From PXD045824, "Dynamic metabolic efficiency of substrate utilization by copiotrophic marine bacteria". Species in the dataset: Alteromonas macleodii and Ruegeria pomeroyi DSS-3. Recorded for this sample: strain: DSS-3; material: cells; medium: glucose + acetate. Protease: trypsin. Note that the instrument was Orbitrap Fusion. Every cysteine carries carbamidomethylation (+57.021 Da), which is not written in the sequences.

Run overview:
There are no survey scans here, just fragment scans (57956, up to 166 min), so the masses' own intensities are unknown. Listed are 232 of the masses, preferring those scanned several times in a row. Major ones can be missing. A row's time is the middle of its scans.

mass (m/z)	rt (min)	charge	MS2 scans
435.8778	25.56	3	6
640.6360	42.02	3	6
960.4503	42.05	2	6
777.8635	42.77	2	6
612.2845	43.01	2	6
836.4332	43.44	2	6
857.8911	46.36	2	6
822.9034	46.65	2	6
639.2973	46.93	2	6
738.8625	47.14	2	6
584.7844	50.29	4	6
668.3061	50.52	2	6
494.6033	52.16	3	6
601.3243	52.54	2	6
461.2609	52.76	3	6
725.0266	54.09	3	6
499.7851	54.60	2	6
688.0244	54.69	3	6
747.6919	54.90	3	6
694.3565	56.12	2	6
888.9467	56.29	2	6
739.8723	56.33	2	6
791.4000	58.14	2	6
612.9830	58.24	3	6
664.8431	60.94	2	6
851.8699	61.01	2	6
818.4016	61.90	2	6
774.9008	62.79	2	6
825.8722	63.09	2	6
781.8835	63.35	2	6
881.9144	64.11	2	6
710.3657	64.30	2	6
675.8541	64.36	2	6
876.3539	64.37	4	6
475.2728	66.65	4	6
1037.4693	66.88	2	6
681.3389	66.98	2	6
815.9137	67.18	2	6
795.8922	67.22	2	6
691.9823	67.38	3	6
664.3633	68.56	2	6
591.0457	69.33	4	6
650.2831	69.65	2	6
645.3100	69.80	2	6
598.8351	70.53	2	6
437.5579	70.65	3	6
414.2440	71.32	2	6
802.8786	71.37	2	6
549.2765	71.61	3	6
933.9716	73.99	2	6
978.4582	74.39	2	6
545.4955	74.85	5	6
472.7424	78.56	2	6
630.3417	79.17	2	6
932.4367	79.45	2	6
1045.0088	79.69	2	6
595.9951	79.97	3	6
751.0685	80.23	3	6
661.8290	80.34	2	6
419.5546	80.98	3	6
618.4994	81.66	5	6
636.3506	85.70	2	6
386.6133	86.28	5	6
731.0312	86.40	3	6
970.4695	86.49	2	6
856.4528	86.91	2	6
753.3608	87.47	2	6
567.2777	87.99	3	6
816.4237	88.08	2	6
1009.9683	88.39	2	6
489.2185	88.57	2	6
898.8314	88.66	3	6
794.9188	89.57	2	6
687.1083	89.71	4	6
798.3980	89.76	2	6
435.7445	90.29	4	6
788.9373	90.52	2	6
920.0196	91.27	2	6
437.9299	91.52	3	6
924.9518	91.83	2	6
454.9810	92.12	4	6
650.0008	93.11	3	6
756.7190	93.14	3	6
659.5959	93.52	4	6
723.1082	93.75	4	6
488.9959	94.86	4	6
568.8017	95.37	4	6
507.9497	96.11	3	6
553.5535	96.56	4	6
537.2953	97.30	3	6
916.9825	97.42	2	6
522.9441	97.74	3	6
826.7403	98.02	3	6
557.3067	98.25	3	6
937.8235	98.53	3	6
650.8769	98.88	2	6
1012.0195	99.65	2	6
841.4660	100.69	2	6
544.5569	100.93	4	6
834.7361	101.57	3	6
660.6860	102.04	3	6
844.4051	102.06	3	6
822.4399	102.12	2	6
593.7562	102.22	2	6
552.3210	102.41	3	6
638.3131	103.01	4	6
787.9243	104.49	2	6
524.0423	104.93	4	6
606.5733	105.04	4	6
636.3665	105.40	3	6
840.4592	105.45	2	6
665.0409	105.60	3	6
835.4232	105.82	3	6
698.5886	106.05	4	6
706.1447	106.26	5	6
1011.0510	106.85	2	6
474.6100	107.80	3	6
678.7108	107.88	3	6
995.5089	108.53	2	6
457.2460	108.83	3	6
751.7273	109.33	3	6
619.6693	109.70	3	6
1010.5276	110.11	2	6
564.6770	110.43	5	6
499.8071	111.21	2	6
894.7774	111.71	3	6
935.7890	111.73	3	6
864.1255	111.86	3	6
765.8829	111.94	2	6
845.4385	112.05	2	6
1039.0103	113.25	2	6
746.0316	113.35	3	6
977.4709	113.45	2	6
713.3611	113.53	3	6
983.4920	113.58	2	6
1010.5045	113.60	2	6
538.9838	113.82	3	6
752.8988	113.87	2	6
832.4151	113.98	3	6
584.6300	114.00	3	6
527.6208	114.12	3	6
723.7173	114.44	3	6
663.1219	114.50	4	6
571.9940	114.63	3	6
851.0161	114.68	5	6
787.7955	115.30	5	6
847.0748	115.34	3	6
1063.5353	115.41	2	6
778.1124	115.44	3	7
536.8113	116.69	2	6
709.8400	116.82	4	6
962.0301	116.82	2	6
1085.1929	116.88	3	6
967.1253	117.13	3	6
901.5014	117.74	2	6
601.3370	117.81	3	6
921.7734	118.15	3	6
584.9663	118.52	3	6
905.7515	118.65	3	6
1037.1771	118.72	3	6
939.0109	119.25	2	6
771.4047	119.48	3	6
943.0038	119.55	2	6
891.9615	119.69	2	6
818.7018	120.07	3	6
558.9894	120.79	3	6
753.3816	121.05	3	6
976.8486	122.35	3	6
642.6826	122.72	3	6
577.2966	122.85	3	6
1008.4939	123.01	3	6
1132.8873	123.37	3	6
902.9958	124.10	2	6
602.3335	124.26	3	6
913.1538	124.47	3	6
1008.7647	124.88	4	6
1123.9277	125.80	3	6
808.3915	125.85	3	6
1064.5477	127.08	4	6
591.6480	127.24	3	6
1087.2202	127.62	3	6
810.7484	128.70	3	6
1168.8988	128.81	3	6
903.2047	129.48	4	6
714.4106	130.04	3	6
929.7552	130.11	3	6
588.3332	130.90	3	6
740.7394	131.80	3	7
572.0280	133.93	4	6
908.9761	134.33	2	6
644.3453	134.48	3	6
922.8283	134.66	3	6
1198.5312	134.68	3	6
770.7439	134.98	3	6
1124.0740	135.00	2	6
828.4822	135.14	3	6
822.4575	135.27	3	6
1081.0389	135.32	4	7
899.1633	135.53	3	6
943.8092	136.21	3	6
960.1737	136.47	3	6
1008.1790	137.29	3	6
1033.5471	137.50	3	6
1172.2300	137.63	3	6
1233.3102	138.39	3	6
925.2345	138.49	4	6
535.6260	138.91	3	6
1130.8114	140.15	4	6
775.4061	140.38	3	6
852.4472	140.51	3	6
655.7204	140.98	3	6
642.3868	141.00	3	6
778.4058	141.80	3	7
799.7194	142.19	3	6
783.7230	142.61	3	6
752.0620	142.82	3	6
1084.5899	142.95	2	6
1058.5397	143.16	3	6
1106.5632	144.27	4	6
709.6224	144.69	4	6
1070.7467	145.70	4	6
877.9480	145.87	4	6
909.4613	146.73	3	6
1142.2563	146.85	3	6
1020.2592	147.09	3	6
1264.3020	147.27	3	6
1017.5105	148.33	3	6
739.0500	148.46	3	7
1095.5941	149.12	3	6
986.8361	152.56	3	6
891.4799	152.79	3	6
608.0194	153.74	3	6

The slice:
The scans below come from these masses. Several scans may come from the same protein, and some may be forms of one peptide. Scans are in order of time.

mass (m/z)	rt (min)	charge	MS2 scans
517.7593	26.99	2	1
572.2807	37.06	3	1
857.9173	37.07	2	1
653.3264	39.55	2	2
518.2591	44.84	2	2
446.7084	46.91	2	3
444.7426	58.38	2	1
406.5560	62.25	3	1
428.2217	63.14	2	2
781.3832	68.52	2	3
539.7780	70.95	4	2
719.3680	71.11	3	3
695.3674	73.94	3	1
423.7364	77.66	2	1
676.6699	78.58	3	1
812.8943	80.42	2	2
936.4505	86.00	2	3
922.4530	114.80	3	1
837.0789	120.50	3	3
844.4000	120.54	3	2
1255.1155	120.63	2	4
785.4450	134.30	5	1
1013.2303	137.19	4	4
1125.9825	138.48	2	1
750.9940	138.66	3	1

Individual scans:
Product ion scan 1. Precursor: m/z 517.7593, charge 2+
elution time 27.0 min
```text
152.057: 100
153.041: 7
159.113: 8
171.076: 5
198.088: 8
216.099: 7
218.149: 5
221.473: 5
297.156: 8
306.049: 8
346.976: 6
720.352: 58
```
Proposed peptide: GASVSAQSEAK
Estimated confidence: strong
Source protein: Transcriptional regulator, GntR family (SPO3470, Q5LMU2)
Annotated peaks:
720.352 y7
198.088 b3-H2O
297.156 b4-H2O
216.099 b3
218.149 y2

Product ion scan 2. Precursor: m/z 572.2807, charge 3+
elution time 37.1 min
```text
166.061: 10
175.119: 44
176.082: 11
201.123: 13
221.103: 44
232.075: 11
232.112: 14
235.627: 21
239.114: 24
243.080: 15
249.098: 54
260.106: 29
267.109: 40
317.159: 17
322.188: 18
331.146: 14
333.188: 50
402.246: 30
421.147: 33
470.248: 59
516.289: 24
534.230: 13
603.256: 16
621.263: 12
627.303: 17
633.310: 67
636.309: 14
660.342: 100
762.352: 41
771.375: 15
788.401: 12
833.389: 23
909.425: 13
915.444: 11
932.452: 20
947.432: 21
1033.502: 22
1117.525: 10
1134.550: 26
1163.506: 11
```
Proposed peptide: VCAIHTTGSQSGNGAVR
Estimated confidence: very strong
Source protein: Serine protease (SPO2645, Q5LQ51)
Annotated peaks:
660.342 y7
221.103 int(HT-H2O)
175.119 y1
762.352 b16-NH3++
402.246 y4
260.106 b2
1134.550 y12
516.289 y5
239.114 int(HT)
1033.502 y11
932.452 y10
322.188 int(AIH)
627.303 y13-H2O++
771.375 y8-NH3
232.112 a2
636.309 y13++
331.146 b3
909.425 b9-H2O
788.401 y8
232.075 int(CA)
1117.525 y12-NH3
Apparently also in the isolation window: EHGDLSENAEYHSAR, charge 3, m/z 572.25; its peaks: b2 267.109, y3 333.188, y4 470.248, y5 633.310, y7 833.389, y8 947.432, y10 1163.506

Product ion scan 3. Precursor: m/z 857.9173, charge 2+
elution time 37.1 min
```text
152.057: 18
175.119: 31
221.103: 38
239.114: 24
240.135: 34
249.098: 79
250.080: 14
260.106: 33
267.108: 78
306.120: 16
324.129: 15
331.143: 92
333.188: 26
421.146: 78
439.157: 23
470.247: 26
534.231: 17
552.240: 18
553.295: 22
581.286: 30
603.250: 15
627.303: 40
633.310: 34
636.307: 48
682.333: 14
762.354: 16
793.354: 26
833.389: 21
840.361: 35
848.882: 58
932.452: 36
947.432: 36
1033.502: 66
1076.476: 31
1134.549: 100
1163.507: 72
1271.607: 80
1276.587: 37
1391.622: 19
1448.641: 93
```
Same neutral mass as scan 2, at another charge and at about the same time. Shared peaks include that scan's b2, b3, y1, y10, y11, y12 and y13++.
Proposed peptide: VCAIHTTGSQSGNGAVR
Estimated confidence: strong
Source protein: Serine protease (SPO2645, Q5LQ51)
Annotated peaks:
1134.549 y12
331.143 b3
1271.607 y13
1033.502 y11
636.307 y13++
627.303 y13-H2O++
932.452 y10
260.106 b2
175.119 y1
581.286 b5
553.295 a5
762.354 b16-NH3++
682.333 b6
Apparently also in the isolation window: EHGDLSENAEYHSAR, charge 2, m/z 857.87; its peaks: b2 267.108, b3 324.129, y3 333.188, b4 439.157, y4 470.247, b5 552.240, y5 633.310, y7 833.389, y8 947.432, y9 1076.476, y10 1163.507, y11 1276.587, y12 1391.622, y13 1448.641

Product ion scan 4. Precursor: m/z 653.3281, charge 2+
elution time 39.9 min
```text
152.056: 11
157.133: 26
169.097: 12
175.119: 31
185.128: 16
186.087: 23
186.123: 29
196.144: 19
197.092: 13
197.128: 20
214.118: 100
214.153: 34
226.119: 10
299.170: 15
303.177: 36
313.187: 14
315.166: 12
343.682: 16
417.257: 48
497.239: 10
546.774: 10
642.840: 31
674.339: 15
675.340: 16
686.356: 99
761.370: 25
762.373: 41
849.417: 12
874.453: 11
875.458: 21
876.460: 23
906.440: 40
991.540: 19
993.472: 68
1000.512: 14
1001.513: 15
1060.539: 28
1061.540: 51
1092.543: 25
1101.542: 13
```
Proposed peptide: VNVSGYPGDKGGR
Estimated confidence: very strong
Source protein: Serine protease (SPO2645, Q5LQ51)
Annotated peaks:
214.118 b2
686.356 y7
993.472 y10
417.257 y4
906.440 y9
175.119 y1
186.123 a2
1092.543 y11
343.682 y7++
313.187 b3
197.092 b2-NH3
849.417 y8
546.774 y11++
497.239 y10++

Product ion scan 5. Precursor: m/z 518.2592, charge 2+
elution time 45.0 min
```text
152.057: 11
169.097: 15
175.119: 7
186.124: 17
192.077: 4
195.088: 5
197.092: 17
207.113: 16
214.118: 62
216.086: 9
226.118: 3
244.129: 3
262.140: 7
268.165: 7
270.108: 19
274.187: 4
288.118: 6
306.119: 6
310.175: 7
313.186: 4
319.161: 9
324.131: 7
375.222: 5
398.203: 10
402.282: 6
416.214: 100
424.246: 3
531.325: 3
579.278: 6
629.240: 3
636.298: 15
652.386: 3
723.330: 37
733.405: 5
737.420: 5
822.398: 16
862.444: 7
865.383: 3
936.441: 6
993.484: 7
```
Compared with scan 4, this peptide measures about 270.14 Da lighter. Shared peaks include scan 4's b2 and b3. Moved by the same mass: scan 4's y7 to 416.214 (y4 here), y8 to 579.278 (y5 here), y9 to 636.298 (y6 here), y10 to 723.330 (y7 here), y11 to 822.398 (y8 here).
Proposed peptide: VNVSGYPGDK
Estimated confidence: very strong
Source protein: Serine protease (SPO2645, Q5LQ51)
Annotated peaks:
416.214 y4
214.118 b2
723.330 y7
270.108 int(PGD)
186.124 a2
197.092 b2-NH3
822.398 y8
636.298 y6
398.203 y4-H2O
319.161 y3
262.140 y2
936.441 y9
579.278 y5
313.186 b3
244.129 y2-H2O
Apparently also in the isolation window: AYEGHMEAMEVRK, charge 3, m/z 517.57; its peaks: y3 402.282, y4 531.325, y6 733.405, y7 862.444, y8 993.484

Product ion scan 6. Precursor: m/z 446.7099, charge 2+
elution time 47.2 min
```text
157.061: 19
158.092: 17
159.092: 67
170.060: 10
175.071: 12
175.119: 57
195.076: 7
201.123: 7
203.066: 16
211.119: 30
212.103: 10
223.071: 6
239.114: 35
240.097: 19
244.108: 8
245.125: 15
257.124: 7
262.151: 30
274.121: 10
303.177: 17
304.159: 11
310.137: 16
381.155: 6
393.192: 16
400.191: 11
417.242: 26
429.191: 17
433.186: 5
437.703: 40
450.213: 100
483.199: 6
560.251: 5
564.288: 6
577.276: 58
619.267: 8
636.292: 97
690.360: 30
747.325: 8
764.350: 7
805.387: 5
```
Proposed peptide: SDLCIER
Estimated confidence: strong
Source protein: Serine protease (SPO2645, Q5LQ51)
Annotated peaks:
577.276 y4
175.119 y1
437.703 p-H2O++
690.360 y5
417.242 y3
158.092 y1-NH3
203.066 b2
175.071 a2
304.159 y2
805.387 y6
560.251 y4-NH3
Apparently also in the isolation window: QQWGMSR, charge 2, m/z 446.71; its peaks: b2 257.124, y2 262.151, y3 393.192, y4 450.213, y5 636.292, y6 764.350

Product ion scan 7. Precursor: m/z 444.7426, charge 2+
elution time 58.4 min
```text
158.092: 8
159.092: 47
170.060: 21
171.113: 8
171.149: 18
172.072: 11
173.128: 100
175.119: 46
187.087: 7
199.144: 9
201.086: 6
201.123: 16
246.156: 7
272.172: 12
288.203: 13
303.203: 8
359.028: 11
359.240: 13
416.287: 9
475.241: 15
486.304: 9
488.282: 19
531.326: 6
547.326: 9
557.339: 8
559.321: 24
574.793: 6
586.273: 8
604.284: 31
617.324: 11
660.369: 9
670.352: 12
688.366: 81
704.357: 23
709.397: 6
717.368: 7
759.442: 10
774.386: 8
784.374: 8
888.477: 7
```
Proposed peptide: SIEAELAR
Estimated confidence: very strong
Source protein: Transcriptional regulator, GntR family (SPO3470, Q5LMU2)
Annotated peaks:
173.128 a2
688.366 y6
175.119 y1
559.321 y5
488.282 y4
201.123 b2
359.240 y3
670.352 y6-H2O
158.092 y1-NH3
888.477 p
246.156 y2
201.086 int(EA)

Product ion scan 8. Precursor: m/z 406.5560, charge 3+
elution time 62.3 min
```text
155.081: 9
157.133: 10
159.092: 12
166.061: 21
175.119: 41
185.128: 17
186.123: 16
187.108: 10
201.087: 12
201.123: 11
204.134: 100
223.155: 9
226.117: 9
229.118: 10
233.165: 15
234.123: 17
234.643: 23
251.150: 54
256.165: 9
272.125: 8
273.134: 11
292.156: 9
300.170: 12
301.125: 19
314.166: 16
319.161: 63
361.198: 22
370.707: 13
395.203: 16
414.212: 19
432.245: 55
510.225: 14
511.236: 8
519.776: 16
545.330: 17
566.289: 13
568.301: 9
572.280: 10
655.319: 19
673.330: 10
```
Proposed peptide: IHYTGTLLDGK
Estimated confidence: very strong
Source protein: Peptidyl-prolyl cis-trans isomerase (SPOA0438, Q5LKE3)
Annotated peaks:
204.134 y2
319.161 y3
432.245 y4
251.150 b2
414.212 b3
655.319 b6-H2O
545.330 y5
186.123 y2-H2O
201.123 int(LD-CO)
673.330 b6
572.280 b5
187.108 y2-NH3
229.118 int(LD)
223.155 a2

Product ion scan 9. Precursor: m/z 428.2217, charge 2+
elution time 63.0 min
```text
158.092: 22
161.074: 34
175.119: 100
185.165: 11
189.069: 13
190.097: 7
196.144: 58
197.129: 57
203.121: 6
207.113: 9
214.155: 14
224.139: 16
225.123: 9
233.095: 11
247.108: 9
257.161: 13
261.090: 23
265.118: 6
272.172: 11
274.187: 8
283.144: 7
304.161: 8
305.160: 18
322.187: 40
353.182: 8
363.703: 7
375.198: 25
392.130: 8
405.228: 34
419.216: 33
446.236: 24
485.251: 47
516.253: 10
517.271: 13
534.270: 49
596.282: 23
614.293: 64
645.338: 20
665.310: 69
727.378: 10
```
Proposed peptide: unknown

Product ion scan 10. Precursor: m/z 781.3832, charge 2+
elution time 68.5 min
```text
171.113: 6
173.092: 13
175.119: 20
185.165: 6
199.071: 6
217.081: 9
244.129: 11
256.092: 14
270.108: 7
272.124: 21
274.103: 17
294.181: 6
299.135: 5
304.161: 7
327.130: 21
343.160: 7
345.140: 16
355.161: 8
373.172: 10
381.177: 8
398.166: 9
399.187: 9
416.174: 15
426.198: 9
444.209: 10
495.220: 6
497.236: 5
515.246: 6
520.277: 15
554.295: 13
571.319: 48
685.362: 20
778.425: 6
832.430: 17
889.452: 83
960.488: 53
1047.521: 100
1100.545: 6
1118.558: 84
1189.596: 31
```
Proposed peptide: VGDTAASAGFNPGLER
Estimated confidence: very strong
Source protein: Serine protease (SPO2645, Q5LQ51)
Annotated peaks:
1047.521 y10
1118.558 y11
889.452 y8
960.488 y9
571.319 y5
1189.596 y12
272.124 b3
685.362 y6
175.119 y1
274.103 int(GDT)
832.430 y7
345.140 int(GDTA)
256.092 int(GDT-H2O)
173.092 int(TA)
554.295 y5-NH3
244.129 a3
444.209 b5
373.172 b4
426.198 b5-H2O
217.081 int(DT)
355.161 b4-H2O
304.161 y2
171.113 int(GL)
199.071 int(DT-H2O)
515.246 b6
1100.545 y11-H2O
497.236 b6-H2O

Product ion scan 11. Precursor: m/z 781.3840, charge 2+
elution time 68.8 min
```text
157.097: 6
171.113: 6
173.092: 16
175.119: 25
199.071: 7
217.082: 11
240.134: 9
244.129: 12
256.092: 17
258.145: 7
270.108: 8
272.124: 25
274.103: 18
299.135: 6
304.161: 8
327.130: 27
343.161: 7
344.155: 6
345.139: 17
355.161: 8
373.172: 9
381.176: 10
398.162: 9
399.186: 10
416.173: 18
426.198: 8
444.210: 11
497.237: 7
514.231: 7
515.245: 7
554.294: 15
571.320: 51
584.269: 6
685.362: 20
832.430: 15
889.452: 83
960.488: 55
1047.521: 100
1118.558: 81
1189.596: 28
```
Same precursor as scan 10 and at about the same time. Recurring here: that scan's y5, y6, y7, y8, y9, y10, y11 and y12.
Proposed peptide: VGDTAASAGFNPGLER
Estimated confidence: very strong
Source protein: Serine protease (SPO2645, Q5LQ51)
Annotated peaks:
1047.521 y10
889.452 y8
1118.558 y11
960.488 y9
571.320 y5
1189.596 y12
175.119 y1
272.124 b3
685.362 y6
274.103 int(GDT)
345.139 int(GDTA)
256.092 int(GDT-H2O)
173.092 int(TA)
832.430 y7
554.294 y5-NH3
244.129 a3
444.210 b5
217.082 int(DT)
373.172 b4
426.198 b5-H2O
355.161 b4-H2O
304.161 y2
515.245 b6
497.237 b6-H2O
199.071 int(DT-H2O)
157.097 b2
171.113 int(GL)
584.269 b7-H2O

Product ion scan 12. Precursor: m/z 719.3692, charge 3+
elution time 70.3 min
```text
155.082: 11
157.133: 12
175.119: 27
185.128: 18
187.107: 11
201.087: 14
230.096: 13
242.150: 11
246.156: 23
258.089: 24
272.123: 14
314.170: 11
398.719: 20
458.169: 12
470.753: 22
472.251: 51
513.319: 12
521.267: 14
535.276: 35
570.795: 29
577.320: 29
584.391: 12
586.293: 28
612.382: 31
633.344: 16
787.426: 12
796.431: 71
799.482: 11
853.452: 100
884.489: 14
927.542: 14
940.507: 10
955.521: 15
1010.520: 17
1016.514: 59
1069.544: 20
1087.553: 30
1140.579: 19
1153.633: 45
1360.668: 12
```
Proposed peptide: KRVEVPCAEAYGPLNPEAR
Estimated confidence: very strong
Source protein: Peptidyl-prolyl cis-trans isomerase (SPOA0438, Q5LKE3)
Annotated peaks:
853.452 y8
796.431 y7
1016.514 y9
472.251 y4
535.276 b9++
612.382 b5
1087.553 y10
570.795 b10++
586.293 y5
175.119 y1
258.089 int(PC)
246.156 y2
470.753 b8++
398.719 y7++
1069.544 b9
1140.579 b10
201.087 int(AE)
272.123 int(AEA)
230.096 int(PC-CO)
1360.668 b12
458.169 int(PCAE)
513.319 b4
155.082 int(GP)
940.507 b8
Apparently also in the isolation window: IAEAQAGLSYPEGAGSAIRKPA, charge 3, m/z 719.71; its peaks: b2 185.128, y2 187.107, b3 314.170, y5 584.391, y8 799.482, y10 927.542, y12 1153.633

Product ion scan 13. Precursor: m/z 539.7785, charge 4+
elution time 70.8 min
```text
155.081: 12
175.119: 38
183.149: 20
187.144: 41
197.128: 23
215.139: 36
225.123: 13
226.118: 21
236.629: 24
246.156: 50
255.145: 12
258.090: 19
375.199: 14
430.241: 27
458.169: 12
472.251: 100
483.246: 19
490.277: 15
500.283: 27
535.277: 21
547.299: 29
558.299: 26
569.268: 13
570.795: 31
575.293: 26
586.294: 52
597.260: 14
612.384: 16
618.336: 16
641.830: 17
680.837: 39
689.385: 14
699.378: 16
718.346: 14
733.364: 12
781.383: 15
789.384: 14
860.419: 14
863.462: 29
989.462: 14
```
The same neutral mass as scan 12, at another charge. The peaks in common include scan 12's b5, b9++, b10++, y1, y2, y4 and y5.
Proposed peptide: KRVEVPCAEAYGPLNPEAR
Estimated confidence: very strong
Source protein: Peptidyl-prolyl cis-trans isomerase (SPOA0438, Q5LKE3)
Annotated peaks:
472.251 y4
586.294 y5
246.156 y2
680.837 b12++
175.119 y1
570.795 b10++
236.629 y4++
197.128 int(VP)
535.277 b9++
258.090 int(PC)
612.384 b5
699.378 y6
375.199 y3
569.268 y5-NH3
458.169 int(PCAE)
155.081 int(GP)

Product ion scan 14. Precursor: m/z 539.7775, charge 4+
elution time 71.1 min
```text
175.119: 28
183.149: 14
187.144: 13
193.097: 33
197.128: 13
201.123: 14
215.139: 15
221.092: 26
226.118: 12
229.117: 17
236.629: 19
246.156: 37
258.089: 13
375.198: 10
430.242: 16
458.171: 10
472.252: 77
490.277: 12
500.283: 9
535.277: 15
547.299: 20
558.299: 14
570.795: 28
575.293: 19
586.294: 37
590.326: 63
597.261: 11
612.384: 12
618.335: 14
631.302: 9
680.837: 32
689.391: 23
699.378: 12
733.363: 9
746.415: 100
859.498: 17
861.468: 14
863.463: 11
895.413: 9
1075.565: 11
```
The same precursor as scan 13 and at about the same time. Recurring here: scan 13's b12++, y1, y2, y3, y4, y4++, y5 and y6.
Proposed peptide: KRVEVPCAEAYGPLNPEAR
Estimated confidence: very strong
Source protein: Peptidyl-prolyl cis-trans isomerase (SPOA0438, Q5LKE3)
Annotated peaks:
472.252 y4
586.294 y5
246.156 y2
680.837 b12++
570.795 b10++
175.119 y1
236.629 y4++
535.277 b9++
612.384 b5
699.378 y6
375.198 y3
458.171 int(PCAE)
Apparently also in the isolation window: GYIGVGSLGTR, charge 2, m/z 540.30; its peaks: b2 221.092, y6 590.326, y7 689.391, y8 746.415, y9 859.498

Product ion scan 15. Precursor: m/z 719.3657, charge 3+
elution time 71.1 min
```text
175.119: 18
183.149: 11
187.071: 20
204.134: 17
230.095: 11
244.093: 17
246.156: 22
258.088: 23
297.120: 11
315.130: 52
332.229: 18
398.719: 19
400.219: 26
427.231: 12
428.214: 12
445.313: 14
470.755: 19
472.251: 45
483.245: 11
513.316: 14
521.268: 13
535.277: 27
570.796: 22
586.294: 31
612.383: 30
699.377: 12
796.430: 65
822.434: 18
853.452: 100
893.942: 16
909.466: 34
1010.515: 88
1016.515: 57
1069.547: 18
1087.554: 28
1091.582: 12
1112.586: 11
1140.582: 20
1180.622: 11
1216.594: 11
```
The same neutral mass as scan 14, in a different charge state and at about the same time. The peaks in common include that scan's b5, b9++, b10++, y1, y2, y4, y5 and y6.
Proposed peptide: KRVEVPCAEAYGPLNPEAR
Estimated confidence: very strong
Source protein: Peptidyl-prolyl cis-trans isomerase (SPOA0438, Q5LKE3)
Annotated peaks:
853.452 y8
796.430 y7
1016.515 y9
472.251 y4
586.294 y5
612.383 b5
1087.554 y10
535.277 b9++
570.796 b10++
246.156 y2
1140.582 b10
398.719 y7++
470.755 b8++
1069.547 b9
175.119 y1
513.316 b4
427.231 y8++
699.377 y6
1112.586 a10
1216.594 y11

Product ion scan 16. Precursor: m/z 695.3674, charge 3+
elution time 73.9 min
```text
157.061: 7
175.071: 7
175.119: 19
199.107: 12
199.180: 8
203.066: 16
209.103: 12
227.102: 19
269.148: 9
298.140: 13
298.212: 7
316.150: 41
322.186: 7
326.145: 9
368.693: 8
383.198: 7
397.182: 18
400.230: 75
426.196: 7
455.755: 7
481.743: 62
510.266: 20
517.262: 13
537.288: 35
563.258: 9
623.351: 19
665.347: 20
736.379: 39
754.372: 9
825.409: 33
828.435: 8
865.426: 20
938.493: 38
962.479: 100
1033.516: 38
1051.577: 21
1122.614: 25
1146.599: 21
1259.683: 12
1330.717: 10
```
Proposed peptide: SDLISTHALLAPEAQHPQR
Estimated confidence: very strong
Source protein: Serine protease (SPO2645, Q5LQ51)
Annotated peaks:
962.479 y8
400.230 y3
481.743 y8++
316.150 b3
736.379 y6
1033.516 y9
938.493 b9
537.288 y4
825.409 b8
1122.614 b11
1146.599 y10
1051.577 b10
865.426 y7
665.347 y5
227.102 int(PE)
175.119 y1
397.182 int(STHA)
203.066 b2
517.262 y9++
298.140 b3-H2O
199.107 int(PE-CO)
1259.683 y11
209.103 int(HA)
1330.717 y12
754.372 b7
269.148 y4++
563.258 int(PEAQH)
326.145 int(STH)
368.693 y6++
828.435 y15++
426.196 int(PEAQ)
322.186 int(HAL)
298.212 int(ALL)
175.071 a2

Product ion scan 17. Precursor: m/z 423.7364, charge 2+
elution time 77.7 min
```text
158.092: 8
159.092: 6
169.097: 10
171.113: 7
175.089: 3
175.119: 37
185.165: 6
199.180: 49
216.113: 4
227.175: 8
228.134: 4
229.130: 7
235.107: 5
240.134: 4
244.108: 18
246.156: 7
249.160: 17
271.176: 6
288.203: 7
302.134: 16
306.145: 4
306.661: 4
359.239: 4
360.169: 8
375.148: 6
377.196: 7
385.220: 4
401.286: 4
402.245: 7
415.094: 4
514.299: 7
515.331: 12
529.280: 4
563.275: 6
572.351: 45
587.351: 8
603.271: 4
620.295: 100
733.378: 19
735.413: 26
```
Proposed peptide: IIGWMAR
Estimated confidence: very strong
Source protein: Serine protease (SPO2645, Q5LQ51)
Annotated peaks:
620.295 y5
199.180 a2
175.119 y1
733.378 y6
244.108 int(GW)
158.092 y1-NH3
360.169 y3-NH3
227.175 b2
377.196 y3
171.113 int(IG)
229.130 y2-NH3
246.156 y2
375.148 int(GWM)
159.092 imm(W)
563.275 y4
216.113 int(GW-CO)
603.271 y5-NH3

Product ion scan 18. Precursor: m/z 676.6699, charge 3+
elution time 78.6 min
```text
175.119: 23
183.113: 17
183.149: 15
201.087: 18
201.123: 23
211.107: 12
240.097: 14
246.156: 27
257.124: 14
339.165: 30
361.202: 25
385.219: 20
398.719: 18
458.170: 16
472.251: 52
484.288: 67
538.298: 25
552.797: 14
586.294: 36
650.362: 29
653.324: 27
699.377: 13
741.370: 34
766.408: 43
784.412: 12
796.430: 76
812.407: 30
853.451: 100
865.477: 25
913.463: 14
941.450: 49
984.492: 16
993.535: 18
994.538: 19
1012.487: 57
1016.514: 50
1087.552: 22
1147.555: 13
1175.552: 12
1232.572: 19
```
Compared with scan 15, this peptide measures about 128.09 Da lighter. The peaks in common include that scan's y4, y5, y6, y7, y7++, y8, y9 and y10. Shifted by that mass: that scan's b4 to 385.219 (b3 here), b5 to 484.288 (b4 here), b9 to 941.450 (b8 here), b10 to 1012.487 (b9 here).
Proposed peptide: RVEVPCAEAYGPLNPEAR
Estimated confidence: very strong
Source protein: Peptidyl-prolyl cis-trans isomerase (SPOA0438, Q5LKE3)
Annotated peaks:
853.451 y8
796.430 y7
484.288 b4
1012.487 b9
472.251 y4
1016.514 y9
941.450 b8
586.294 y5
741.370 b6
812.407 b7
246.156 y2
175.119 y1
1087.552 y10
385.219 b3
1232.572 b11
201.087 int(AE)
398.719 y7++
458.170 int(PCAE)
984.492 a9
699.377 y6
1147.555 a10
784.412 a7
1175.552 b10

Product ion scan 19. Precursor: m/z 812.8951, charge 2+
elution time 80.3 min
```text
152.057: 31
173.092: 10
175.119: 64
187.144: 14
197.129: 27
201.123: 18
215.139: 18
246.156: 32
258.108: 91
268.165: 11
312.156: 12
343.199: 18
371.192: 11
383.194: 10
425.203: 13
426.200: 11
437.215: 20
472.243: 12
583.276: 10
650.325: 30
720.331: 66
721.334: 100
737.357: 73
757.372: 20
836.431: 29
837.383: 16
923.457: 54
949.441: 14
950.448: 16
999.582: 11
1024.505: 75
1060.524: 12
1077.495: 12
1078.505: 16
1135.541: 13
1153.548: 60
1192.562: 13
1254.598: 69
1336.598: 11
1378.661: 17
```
Proposed peptide: AADLTETSVSGFAEAR
Estimated confidence: very strong
Source protein: Serine protease (SPO2645, Q5LQ51)
Annotated peaks:
258.108 b3
1024.505 y10
737.357 y7
1254.598 y12
720.331 y7-NH3
175.119 y1
1153.548 y11
923.457 y9
246.156 y2
650.325 y6
836.431 y8
197.129 int(LT-H2O)
215.139 int(LT)
343.199 a4
187.144 int(LT-CO)
1135.541 y11-H2O
472.243 b5
371.192 b4
583.276 b6-H2O

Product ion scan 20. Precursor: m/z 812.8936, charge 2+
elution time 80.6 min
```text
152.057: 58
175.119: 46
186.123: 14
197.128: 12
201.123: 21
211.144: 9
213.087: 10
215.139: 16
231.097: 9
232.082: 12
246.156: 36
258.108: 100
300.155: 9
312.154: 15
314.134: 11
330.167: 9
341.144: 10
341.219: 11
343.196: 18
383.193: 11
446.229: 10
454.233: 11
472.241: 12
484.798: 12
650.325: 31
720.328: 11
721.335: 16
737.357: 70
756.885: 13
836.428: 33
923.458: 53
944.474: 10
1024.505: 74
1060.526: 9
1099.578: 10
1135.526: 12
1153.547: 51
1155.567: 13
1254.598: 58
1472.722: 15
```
The same precursor as scan 19 and at about the same time. Shared peaks include scan 19's y2, y6, y7, y8, y9, y10, y11 and y12.
Proposed peptide: AADLTETSVSGFAEAR
Estimated confidence: very strong
Source protein: Serine protease (SPO2645, Q5LQ51)
Annotated peaks:
258.108 b3
1024.505 y10
737.357 y7
1254.598 y12
923.458 y9
1153.547 y11
175.119 y1
246.156 y2
836.428 y8
650.325 y6
215.139 int(LT)
312.154 int(DLT-H2O)
472.241 b5
197.128 int(LT-H2O)
720.328 y7-NH3
454.233 b5-H2O
213.087 int(TE-H2O)
231.097 int(TE)
330.167 int(DLT)
300.155 int(ADL)

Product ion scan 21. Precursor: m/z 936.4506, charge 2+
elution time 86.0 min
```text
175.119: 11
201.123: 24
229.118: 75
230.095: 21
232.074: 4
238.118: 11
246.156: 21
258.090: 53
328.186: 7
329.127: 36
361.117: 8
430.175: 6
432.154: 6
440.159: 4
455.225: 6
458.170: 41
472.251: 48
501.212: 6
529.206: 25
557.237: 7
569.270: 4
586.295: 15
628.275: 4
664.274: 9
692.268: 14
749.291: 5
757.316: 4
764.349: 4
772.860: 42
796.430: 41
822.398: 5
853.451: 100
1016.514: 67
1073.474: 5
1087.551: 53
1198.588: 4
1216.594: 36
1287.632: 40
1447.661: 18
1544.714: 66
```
Compared with scan 18, this peptide measures about 156.10 Da lighter. Shared peaks include scan 18's y1, y2, y4, y5, y7, y8, y9 and y10. Moved by the same mass: that scan's b3 to 229.118 (b2 here), b4 to 328.186 (b3 here).
Proposed peptide: VEVPCAEAYGPLNPEAR
Estimated confidence: very strong
Source protein: Peptidyl-prolyl cis-trans isomerase (SPOA0438, Q5LKE3)
Annotated peaks:
853.451 y8
229.118 b2
1016.514 y9
1544.714 y14
258.090 int(PC)
1087.551 y10
472.251 y4
772.860 y14++
796.430 y7
458.170 int(PCAE)
1287.632 y12
329.127 int(PCA)
1216.594 y11
529.206 int(PCAEA)
201.123 a2
230.095 int(PC-CO)
246.156 y2
1447.661 y13
586.295 y5
692.268 int(PCAEAY)
175.119 y1
361.117 int(CAE)
328.186 b3
432.154 int(CAEA)
455.225 y4-NH3
822.398 y15++
232.074 int(CA)
569.270 y5-NH3
1198.588 y11-H2O
764.349 y14-NH3++

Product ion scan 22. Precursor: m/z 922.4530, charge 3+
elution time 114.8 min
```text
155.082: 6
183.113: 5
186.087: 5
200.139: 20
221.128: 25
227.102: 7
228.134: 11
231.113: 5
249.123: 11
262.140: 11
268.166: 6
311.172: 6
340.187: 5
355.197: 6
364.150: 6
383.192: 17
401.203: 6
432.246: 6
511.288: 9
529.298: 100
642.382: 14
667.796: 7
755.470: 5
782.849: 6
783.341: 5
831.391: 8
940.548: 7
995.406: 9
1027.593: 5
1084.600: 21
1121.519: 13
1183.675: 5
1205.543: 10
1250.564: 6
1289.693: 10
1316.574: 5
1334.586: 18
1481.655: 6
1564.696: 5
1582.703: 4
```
Proposed peptide: TFDSSEGRDPLEFTVGSGQIIPGLDK
Estimated confidence: strong
Source protein: Peptidyl-prolyl cis-trans isomerase (SPOA0438, Q5LKE3)
Annotated peaks:
529.298 y5
221.128 a2
1084.600 y11
1334.586 b12
383.192 int(PGLD)
642.382 y6
262.140 y2
249.123 b2
1205.543 b11
995.406 b9
511.288 y5-H2O
667.796 b12++
940.548 y9
1481.655 b13
782.849 b14-H2O++
155.082 int(PG)
432.246 y4
268.166 int(IPG)
364.150 b3
186.087 int(GQ)
1564.696 b14-H2O
755.470 y7
1183.675 y12
231.113 b2-H2O
783.341 b14-NH3++
1316.574 b12-H2O
340.187 int(PLE)
1582.703 b14

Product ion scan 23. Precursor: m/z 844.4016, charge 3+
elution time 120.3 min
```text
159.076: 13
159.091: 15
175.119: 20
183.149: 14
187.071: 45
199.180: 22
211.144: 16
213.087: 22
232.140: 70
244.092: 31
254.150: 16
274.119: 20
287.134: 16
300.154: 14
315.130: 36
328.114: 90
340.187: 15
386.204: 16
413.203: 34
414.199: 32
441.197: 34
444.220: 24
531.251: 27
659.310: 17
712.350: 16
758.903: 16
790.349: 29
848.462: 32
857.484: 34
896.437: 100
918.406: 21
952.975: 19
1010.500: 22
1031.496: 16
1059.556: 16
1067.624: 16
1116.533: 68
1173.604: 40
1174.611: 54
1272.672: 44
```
Proposed peptide: EGIPDDIPLELGTQLQMQSPDGR + a sodium ion in place of a proton (+21.982 Da) (site open)
Estimated confidence: strong
Source protein: Peptidyl-prolyl cis-trans isomerase (SPOA0438, Q5LKE3)
Annotated peaks:
896.437 y16++
328.114 int(PDD)
232.140 y2
1116.533 y20++
187.071 b2
441.197 int(IPDD)
790.349 y7
531.251 y5
444.220 y4
1010.500 y18++
213.087 int(PD)
918.406 y8
175.119 y1
952.975 y17++
659.310 y6
1031.496 y9
211.144 int(IP)
287.134 int(GTQ)
300.154 b3
183.149 int(IP-CO)
159.076 a2

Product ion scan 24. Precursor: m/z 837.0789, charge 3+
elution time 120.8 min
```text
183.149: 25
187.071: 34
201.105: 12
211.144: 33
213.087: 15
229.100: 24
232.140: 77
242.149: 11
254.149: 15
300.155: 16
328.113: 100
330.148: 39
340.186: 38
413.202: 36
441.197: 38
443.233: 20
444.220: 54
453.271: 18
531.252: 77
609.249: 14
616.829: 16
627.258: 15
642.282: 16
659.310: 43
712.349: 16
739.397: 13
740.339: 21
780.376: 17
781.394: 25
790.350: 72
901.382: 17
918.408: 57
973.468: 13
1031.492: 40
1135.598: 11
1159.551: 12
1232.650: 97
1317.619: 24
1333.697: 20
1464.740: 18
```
Relative to scan 23, this peptide measures about 21.97 Da lighter. Recurring here: that scan's b3, y2, y4, y5, y6, y7, y8 and y9.
Proposed peptide: EGIPDDIPLELGTQLQMQSPDGR
Estimated confidence: very strong
Source protein: Peptidyl-prolyl cis-trans isomerase (SPOA0438, Q5LKE3)
Annotated peaks:
328.113 int(PDD)
232.140 y2
531.252 y5
790.350 y7
918.408 y8
444.220 y4
659.310 y6
1031.492 y9
340.186 int(PLE)
441.197 int(IPDD)
187.071 b2
1317.619 y12
740.339 b7
453.271 int(IPLE)
780.376 y14++
901.382 y8-NH3
712.349 a7
642.282 y6-NH3
300.155 b3
627.258 b6
213.087 int(PD)
609.249 b6-H2O
1159.551 y10
242.149 int(QL)
Apparently also in the isolation window: IPMTPSGFAALEAELK, charge 2, m/z 837.94; its peaks: b2 211.144, b4 443.233, y11 1135.598, y12 1232.650, y13 1333.697, y14 1464.740

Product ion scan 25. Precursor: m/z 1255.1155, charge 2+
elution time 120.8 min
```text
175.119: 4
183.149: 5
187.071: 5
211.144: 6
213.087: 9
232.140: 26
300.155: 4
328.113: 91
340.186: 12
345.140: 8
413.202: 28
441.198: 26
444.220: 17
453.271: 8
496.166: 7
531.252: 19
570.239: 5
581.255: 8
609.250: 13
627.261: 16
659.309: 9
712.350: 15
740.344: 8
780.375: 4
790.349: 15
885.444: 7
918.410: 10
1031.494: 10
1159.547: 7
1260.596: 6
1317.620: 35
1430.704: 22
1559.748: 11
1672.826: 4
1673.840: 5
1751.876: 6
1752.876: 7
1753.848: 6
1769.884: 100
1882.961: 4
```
Same neutral mass as scan 24, at another charge and at about the same time. The peaks in common include scan 24's y5, y6, y7, y8, y9, y10, y12 and y14++.
Proposed peptide: EGIPDDIPLELGTQLQMQSPDGR
Estimated confidence: very strong
Source protein: Peptidyl-prolyl cis-trans isomerase (SPOA0438, Q5LKE3)
Annotated peaks:
1769.884 y16
328.113 int(PDD)
1317.620 y12
232.140 y2
441.198 int(IPDD)
1430.704 y13
531.252 y5
444.220 y4
627.261 b6
712.350 a7
790.349 y7
609.250 b6-H2O
340.186 int(PLE)
1559.748 y14
918.410 y8
1031.494 y9
659.309 y6
213.087 int(PD)
740.344 b7
453.271 int(IPLE)
1752.876 y16-H2O 13C
885.444 y16++
1159.547 y10
1260.596 y11
1751.876 y16-H2O
211.144 int(IP)
1673.840 y15 13C
183.149 int(IP-CO)
187.071 b2
1672.826 y15
780.375 y14++
300.155 b3
1882.961 y17
175.119 y1

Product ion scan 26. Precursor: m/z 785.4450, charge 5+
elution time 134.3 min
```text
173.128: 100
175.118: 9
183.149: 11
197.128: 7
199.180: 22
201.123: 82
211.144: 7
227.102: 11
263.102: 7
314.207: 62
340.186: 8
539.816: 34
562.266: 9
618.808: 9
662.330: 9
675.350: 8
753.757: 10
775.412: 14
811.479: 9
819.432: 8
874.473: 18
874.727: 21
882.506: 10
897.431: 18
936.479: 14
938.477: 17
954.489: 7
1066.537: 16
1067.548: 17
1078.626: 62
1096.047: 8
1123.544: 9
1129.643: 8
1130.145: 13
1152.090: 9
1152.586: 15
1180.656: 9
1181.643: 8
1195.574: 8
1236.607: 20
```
Proposed peptide: none found

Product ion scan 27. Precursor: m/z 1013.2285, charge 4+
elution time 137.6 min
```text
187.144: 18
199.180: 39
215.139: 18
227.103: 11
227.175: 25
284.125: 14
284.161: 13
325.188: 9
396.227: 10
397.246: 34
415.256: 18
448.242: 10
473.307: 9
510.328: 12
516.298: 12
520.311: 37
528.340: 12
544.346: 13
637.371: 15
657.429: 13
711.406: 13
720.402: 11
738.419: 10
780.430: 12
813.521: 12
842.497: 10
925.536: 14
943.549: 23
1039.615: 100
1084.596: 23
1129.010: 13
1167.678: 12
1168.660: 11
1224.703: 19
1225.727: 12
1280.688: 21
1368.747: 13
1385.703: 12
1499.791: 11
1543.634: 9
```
Proposed peptide: unknown
Part of the spectrum fits: TISLISGGLTPLANLQTIAGS, charge 2, m/z 1014.07; its peaks: b2 215.139, b4 415.256, y5 448.242, b5 528.340, b9 842.497, b10 943.549, y11 1084.596

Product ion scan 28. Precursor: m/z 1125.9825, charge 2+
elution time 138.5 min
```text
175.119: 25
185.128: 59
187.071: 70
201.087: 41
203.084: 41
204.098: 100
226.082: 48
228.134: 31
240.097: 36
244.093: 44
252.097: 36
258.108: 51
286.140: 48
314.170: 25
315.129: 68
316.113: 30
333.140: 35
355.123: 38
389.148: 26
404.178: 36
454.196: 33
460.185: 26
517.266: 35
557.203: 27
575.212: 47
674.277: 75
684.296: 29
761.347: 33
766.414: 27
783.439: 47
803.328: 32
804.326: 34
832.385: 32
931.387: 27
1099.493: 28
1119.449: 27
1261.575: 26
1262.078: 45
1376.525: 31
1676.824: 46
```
Proposed peptide: AMEQDVEQGMEQMAGVLAENA
Estimated confidence: very strong
Source protein: Transcriptional regulator, GntR family (SPO3470, Q5LMU2)
Annotated peaks:
204.098 y2
674.277 b6
187.071 y2-NH3
315.129 y3-H2O
185.128 int(LA)
258.108 int(EQ)
575.212 b5
244.093 int(QD)
203.084 b2
201.087 int(AE)
240.097 int(EQ-H2O)
404.178 y4
333.140 y3
517.266 y5
804.326 b7 13C
803.328 b7
228.134 int(AGV)
1376.525 b12
316.113 y3-NH3
557.203 b5-H2O
1119.449 b10
931.387 b8
460.185 b4
389.148 int(MEQ)
314.170 int(LAE)

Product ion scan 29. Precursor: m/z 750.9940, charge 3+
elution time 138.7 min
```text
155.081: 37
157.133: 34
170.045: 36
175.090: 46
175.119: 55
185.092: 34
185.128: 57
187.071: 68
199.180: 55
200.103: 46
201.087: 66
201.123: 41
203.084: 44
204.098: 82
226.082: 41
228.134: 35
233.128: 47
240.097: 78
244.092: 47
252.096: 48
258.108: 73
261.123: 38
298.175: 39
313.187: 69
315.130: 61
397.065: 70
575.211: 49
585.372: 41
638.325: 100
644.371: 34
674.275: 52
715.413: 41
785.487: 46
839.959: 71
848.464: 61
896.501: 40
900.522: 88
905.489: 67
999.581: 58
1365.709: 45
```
Same neutral mass as scan 28, at another charge and at about the same time. Recurring here: that scan's b2, b5, b6 and y2.
Proposed peptide: AMEQDVEQGMEQMAGVLAENA
Estimated confidence: weak
Source protein: Transcriptional regulator, GntR family (SPO3470, Q5LMU2), if the peptide is right
Annotated peaks:
204.098 y2
187.071 y2-NH3
315.130 y3-H2O
674.275 b6
575.211 b5
175.090 a2
203.084 b2

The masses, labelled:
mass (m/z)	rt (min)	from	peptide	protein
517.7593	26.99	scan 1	GASVSAQSEAK	Transcriptional regulator, GntR family (Q5LMU2)
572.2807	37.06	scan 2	VCAIHTTGSQSGNGAVR	Serine protease (Q5LQ51)
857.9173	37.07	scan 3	VCAIHTTGSQSGNGAVR	Serine protease (Q5LQ51)
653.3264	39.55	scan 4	VNVSGYPGDKGGR	Serine protease (Q5LQ51)
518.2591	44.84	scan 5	VNVSGYPGDK	Serine protease (Q5LQ51)
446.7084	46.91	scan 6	SDLCIER	Serine protease (Q5LQ51)
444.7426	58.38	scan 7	SIEAELAR	Transcriptional regulator, GntR family (Q5LMU2)
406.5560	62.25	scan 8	IHYTGTLLDGK	Peptidyl-prolyl cis-trans isomerase (Q5LKE3)
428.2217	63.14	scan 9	unknown	-
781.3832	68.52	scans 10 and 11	VGDTAASAGFNPGLER	Serine protease (Q5LQ51)
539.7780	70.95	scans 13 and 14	KRVEVPCAEAYGPLNPEAR	Peptidyl-prolyl cis-trans isomerase (Q5LKE3)
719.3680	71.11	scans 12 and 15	KRVEVPCAEAYGPLNPEAR	Peptidyl-prolyl cis-trans isomerase (Q5LKE3)
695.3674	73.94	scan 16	SDLISTHALLAPEAQHPQR	Serine protease (Q5LQ51)
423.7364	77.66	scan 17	IIGWMAR	Serine protease (Q5LQ51)
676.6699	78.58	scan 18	RVEVPCAEAYGPLNPEAR	Peptidyl-prolyl cis-trans isomerase (Q5LKE3)
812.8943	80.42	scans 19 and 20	AADLTETSVSGFAEAR	Serine protease (Q5LQ51)
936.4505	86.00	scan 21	VEVPCAEAYGPLNPEAR	Peptidyl-prolyl cis-trans isomerase (Q5LKE3)
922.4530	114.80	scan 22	TFDSSEGRDPLEFTVGSGQIIPGLDK	Peptidyl-prolyl cis-trans isomerase (Q5LKE3)
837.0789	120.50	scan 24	EGIPDDIPLELGTQLQMQSPDGR	Peptidyl-prolyl cis-trans isomerase (Q5LKE3)
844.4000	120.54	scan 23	EGIPDDIPLELGTQLQMQSPDGR with a sodium ion in place of a proton (+21.982 Da) (unlocalised)	Peptidyl-prolyl cis-trans isomerase (Q5LKE3)
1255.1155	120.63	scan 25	EGIPDDIPLELGTQLQMQSPDGR	Peptidyl-prolyl cis-trans isomerase (Q5LKE3)
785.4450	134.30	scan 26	unknown	-
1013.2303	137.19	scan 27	unknown	-
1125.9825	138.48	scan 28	AMEQDVEQGMEQMAGVLAENA	Transcriptional regulator, GntR family (Q5LMU2)
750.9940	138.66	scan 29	AMEQDVEQGMEQMAGVLAENA (uncertain)	Transcriptional regulator, GntR family (Q5LMU2), if the peptide is right

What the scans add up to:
- Scans 1, 7 and 28: 3 peptides of Transcriptional regulator, GntR family (SPO3470, Q5LMU2). These scans cover residues 5-15, 97-104 and 206-226 of its 226 residues. Scan 29 may belong here too.
- Scans 2, 3, 4, 5, 6, 10, 11, 16, 17, 19 and 20: 8 peptides of Serine protease (SPO2645, Q5LQ51). These scans cover residues 24-81, 239-251, 295-311 and 320-326 of its 327 residues.
- Scans 8, 12, 13, 14, 15, 18, 21, 22, 23, 24 and 25: 6 peptides of Peptidyl-prolyl cis-trans isomerase (SPOA0438, Q5LKE3). These scans cover residues 12-48, 59-77 and 83-105 of its 142 residues.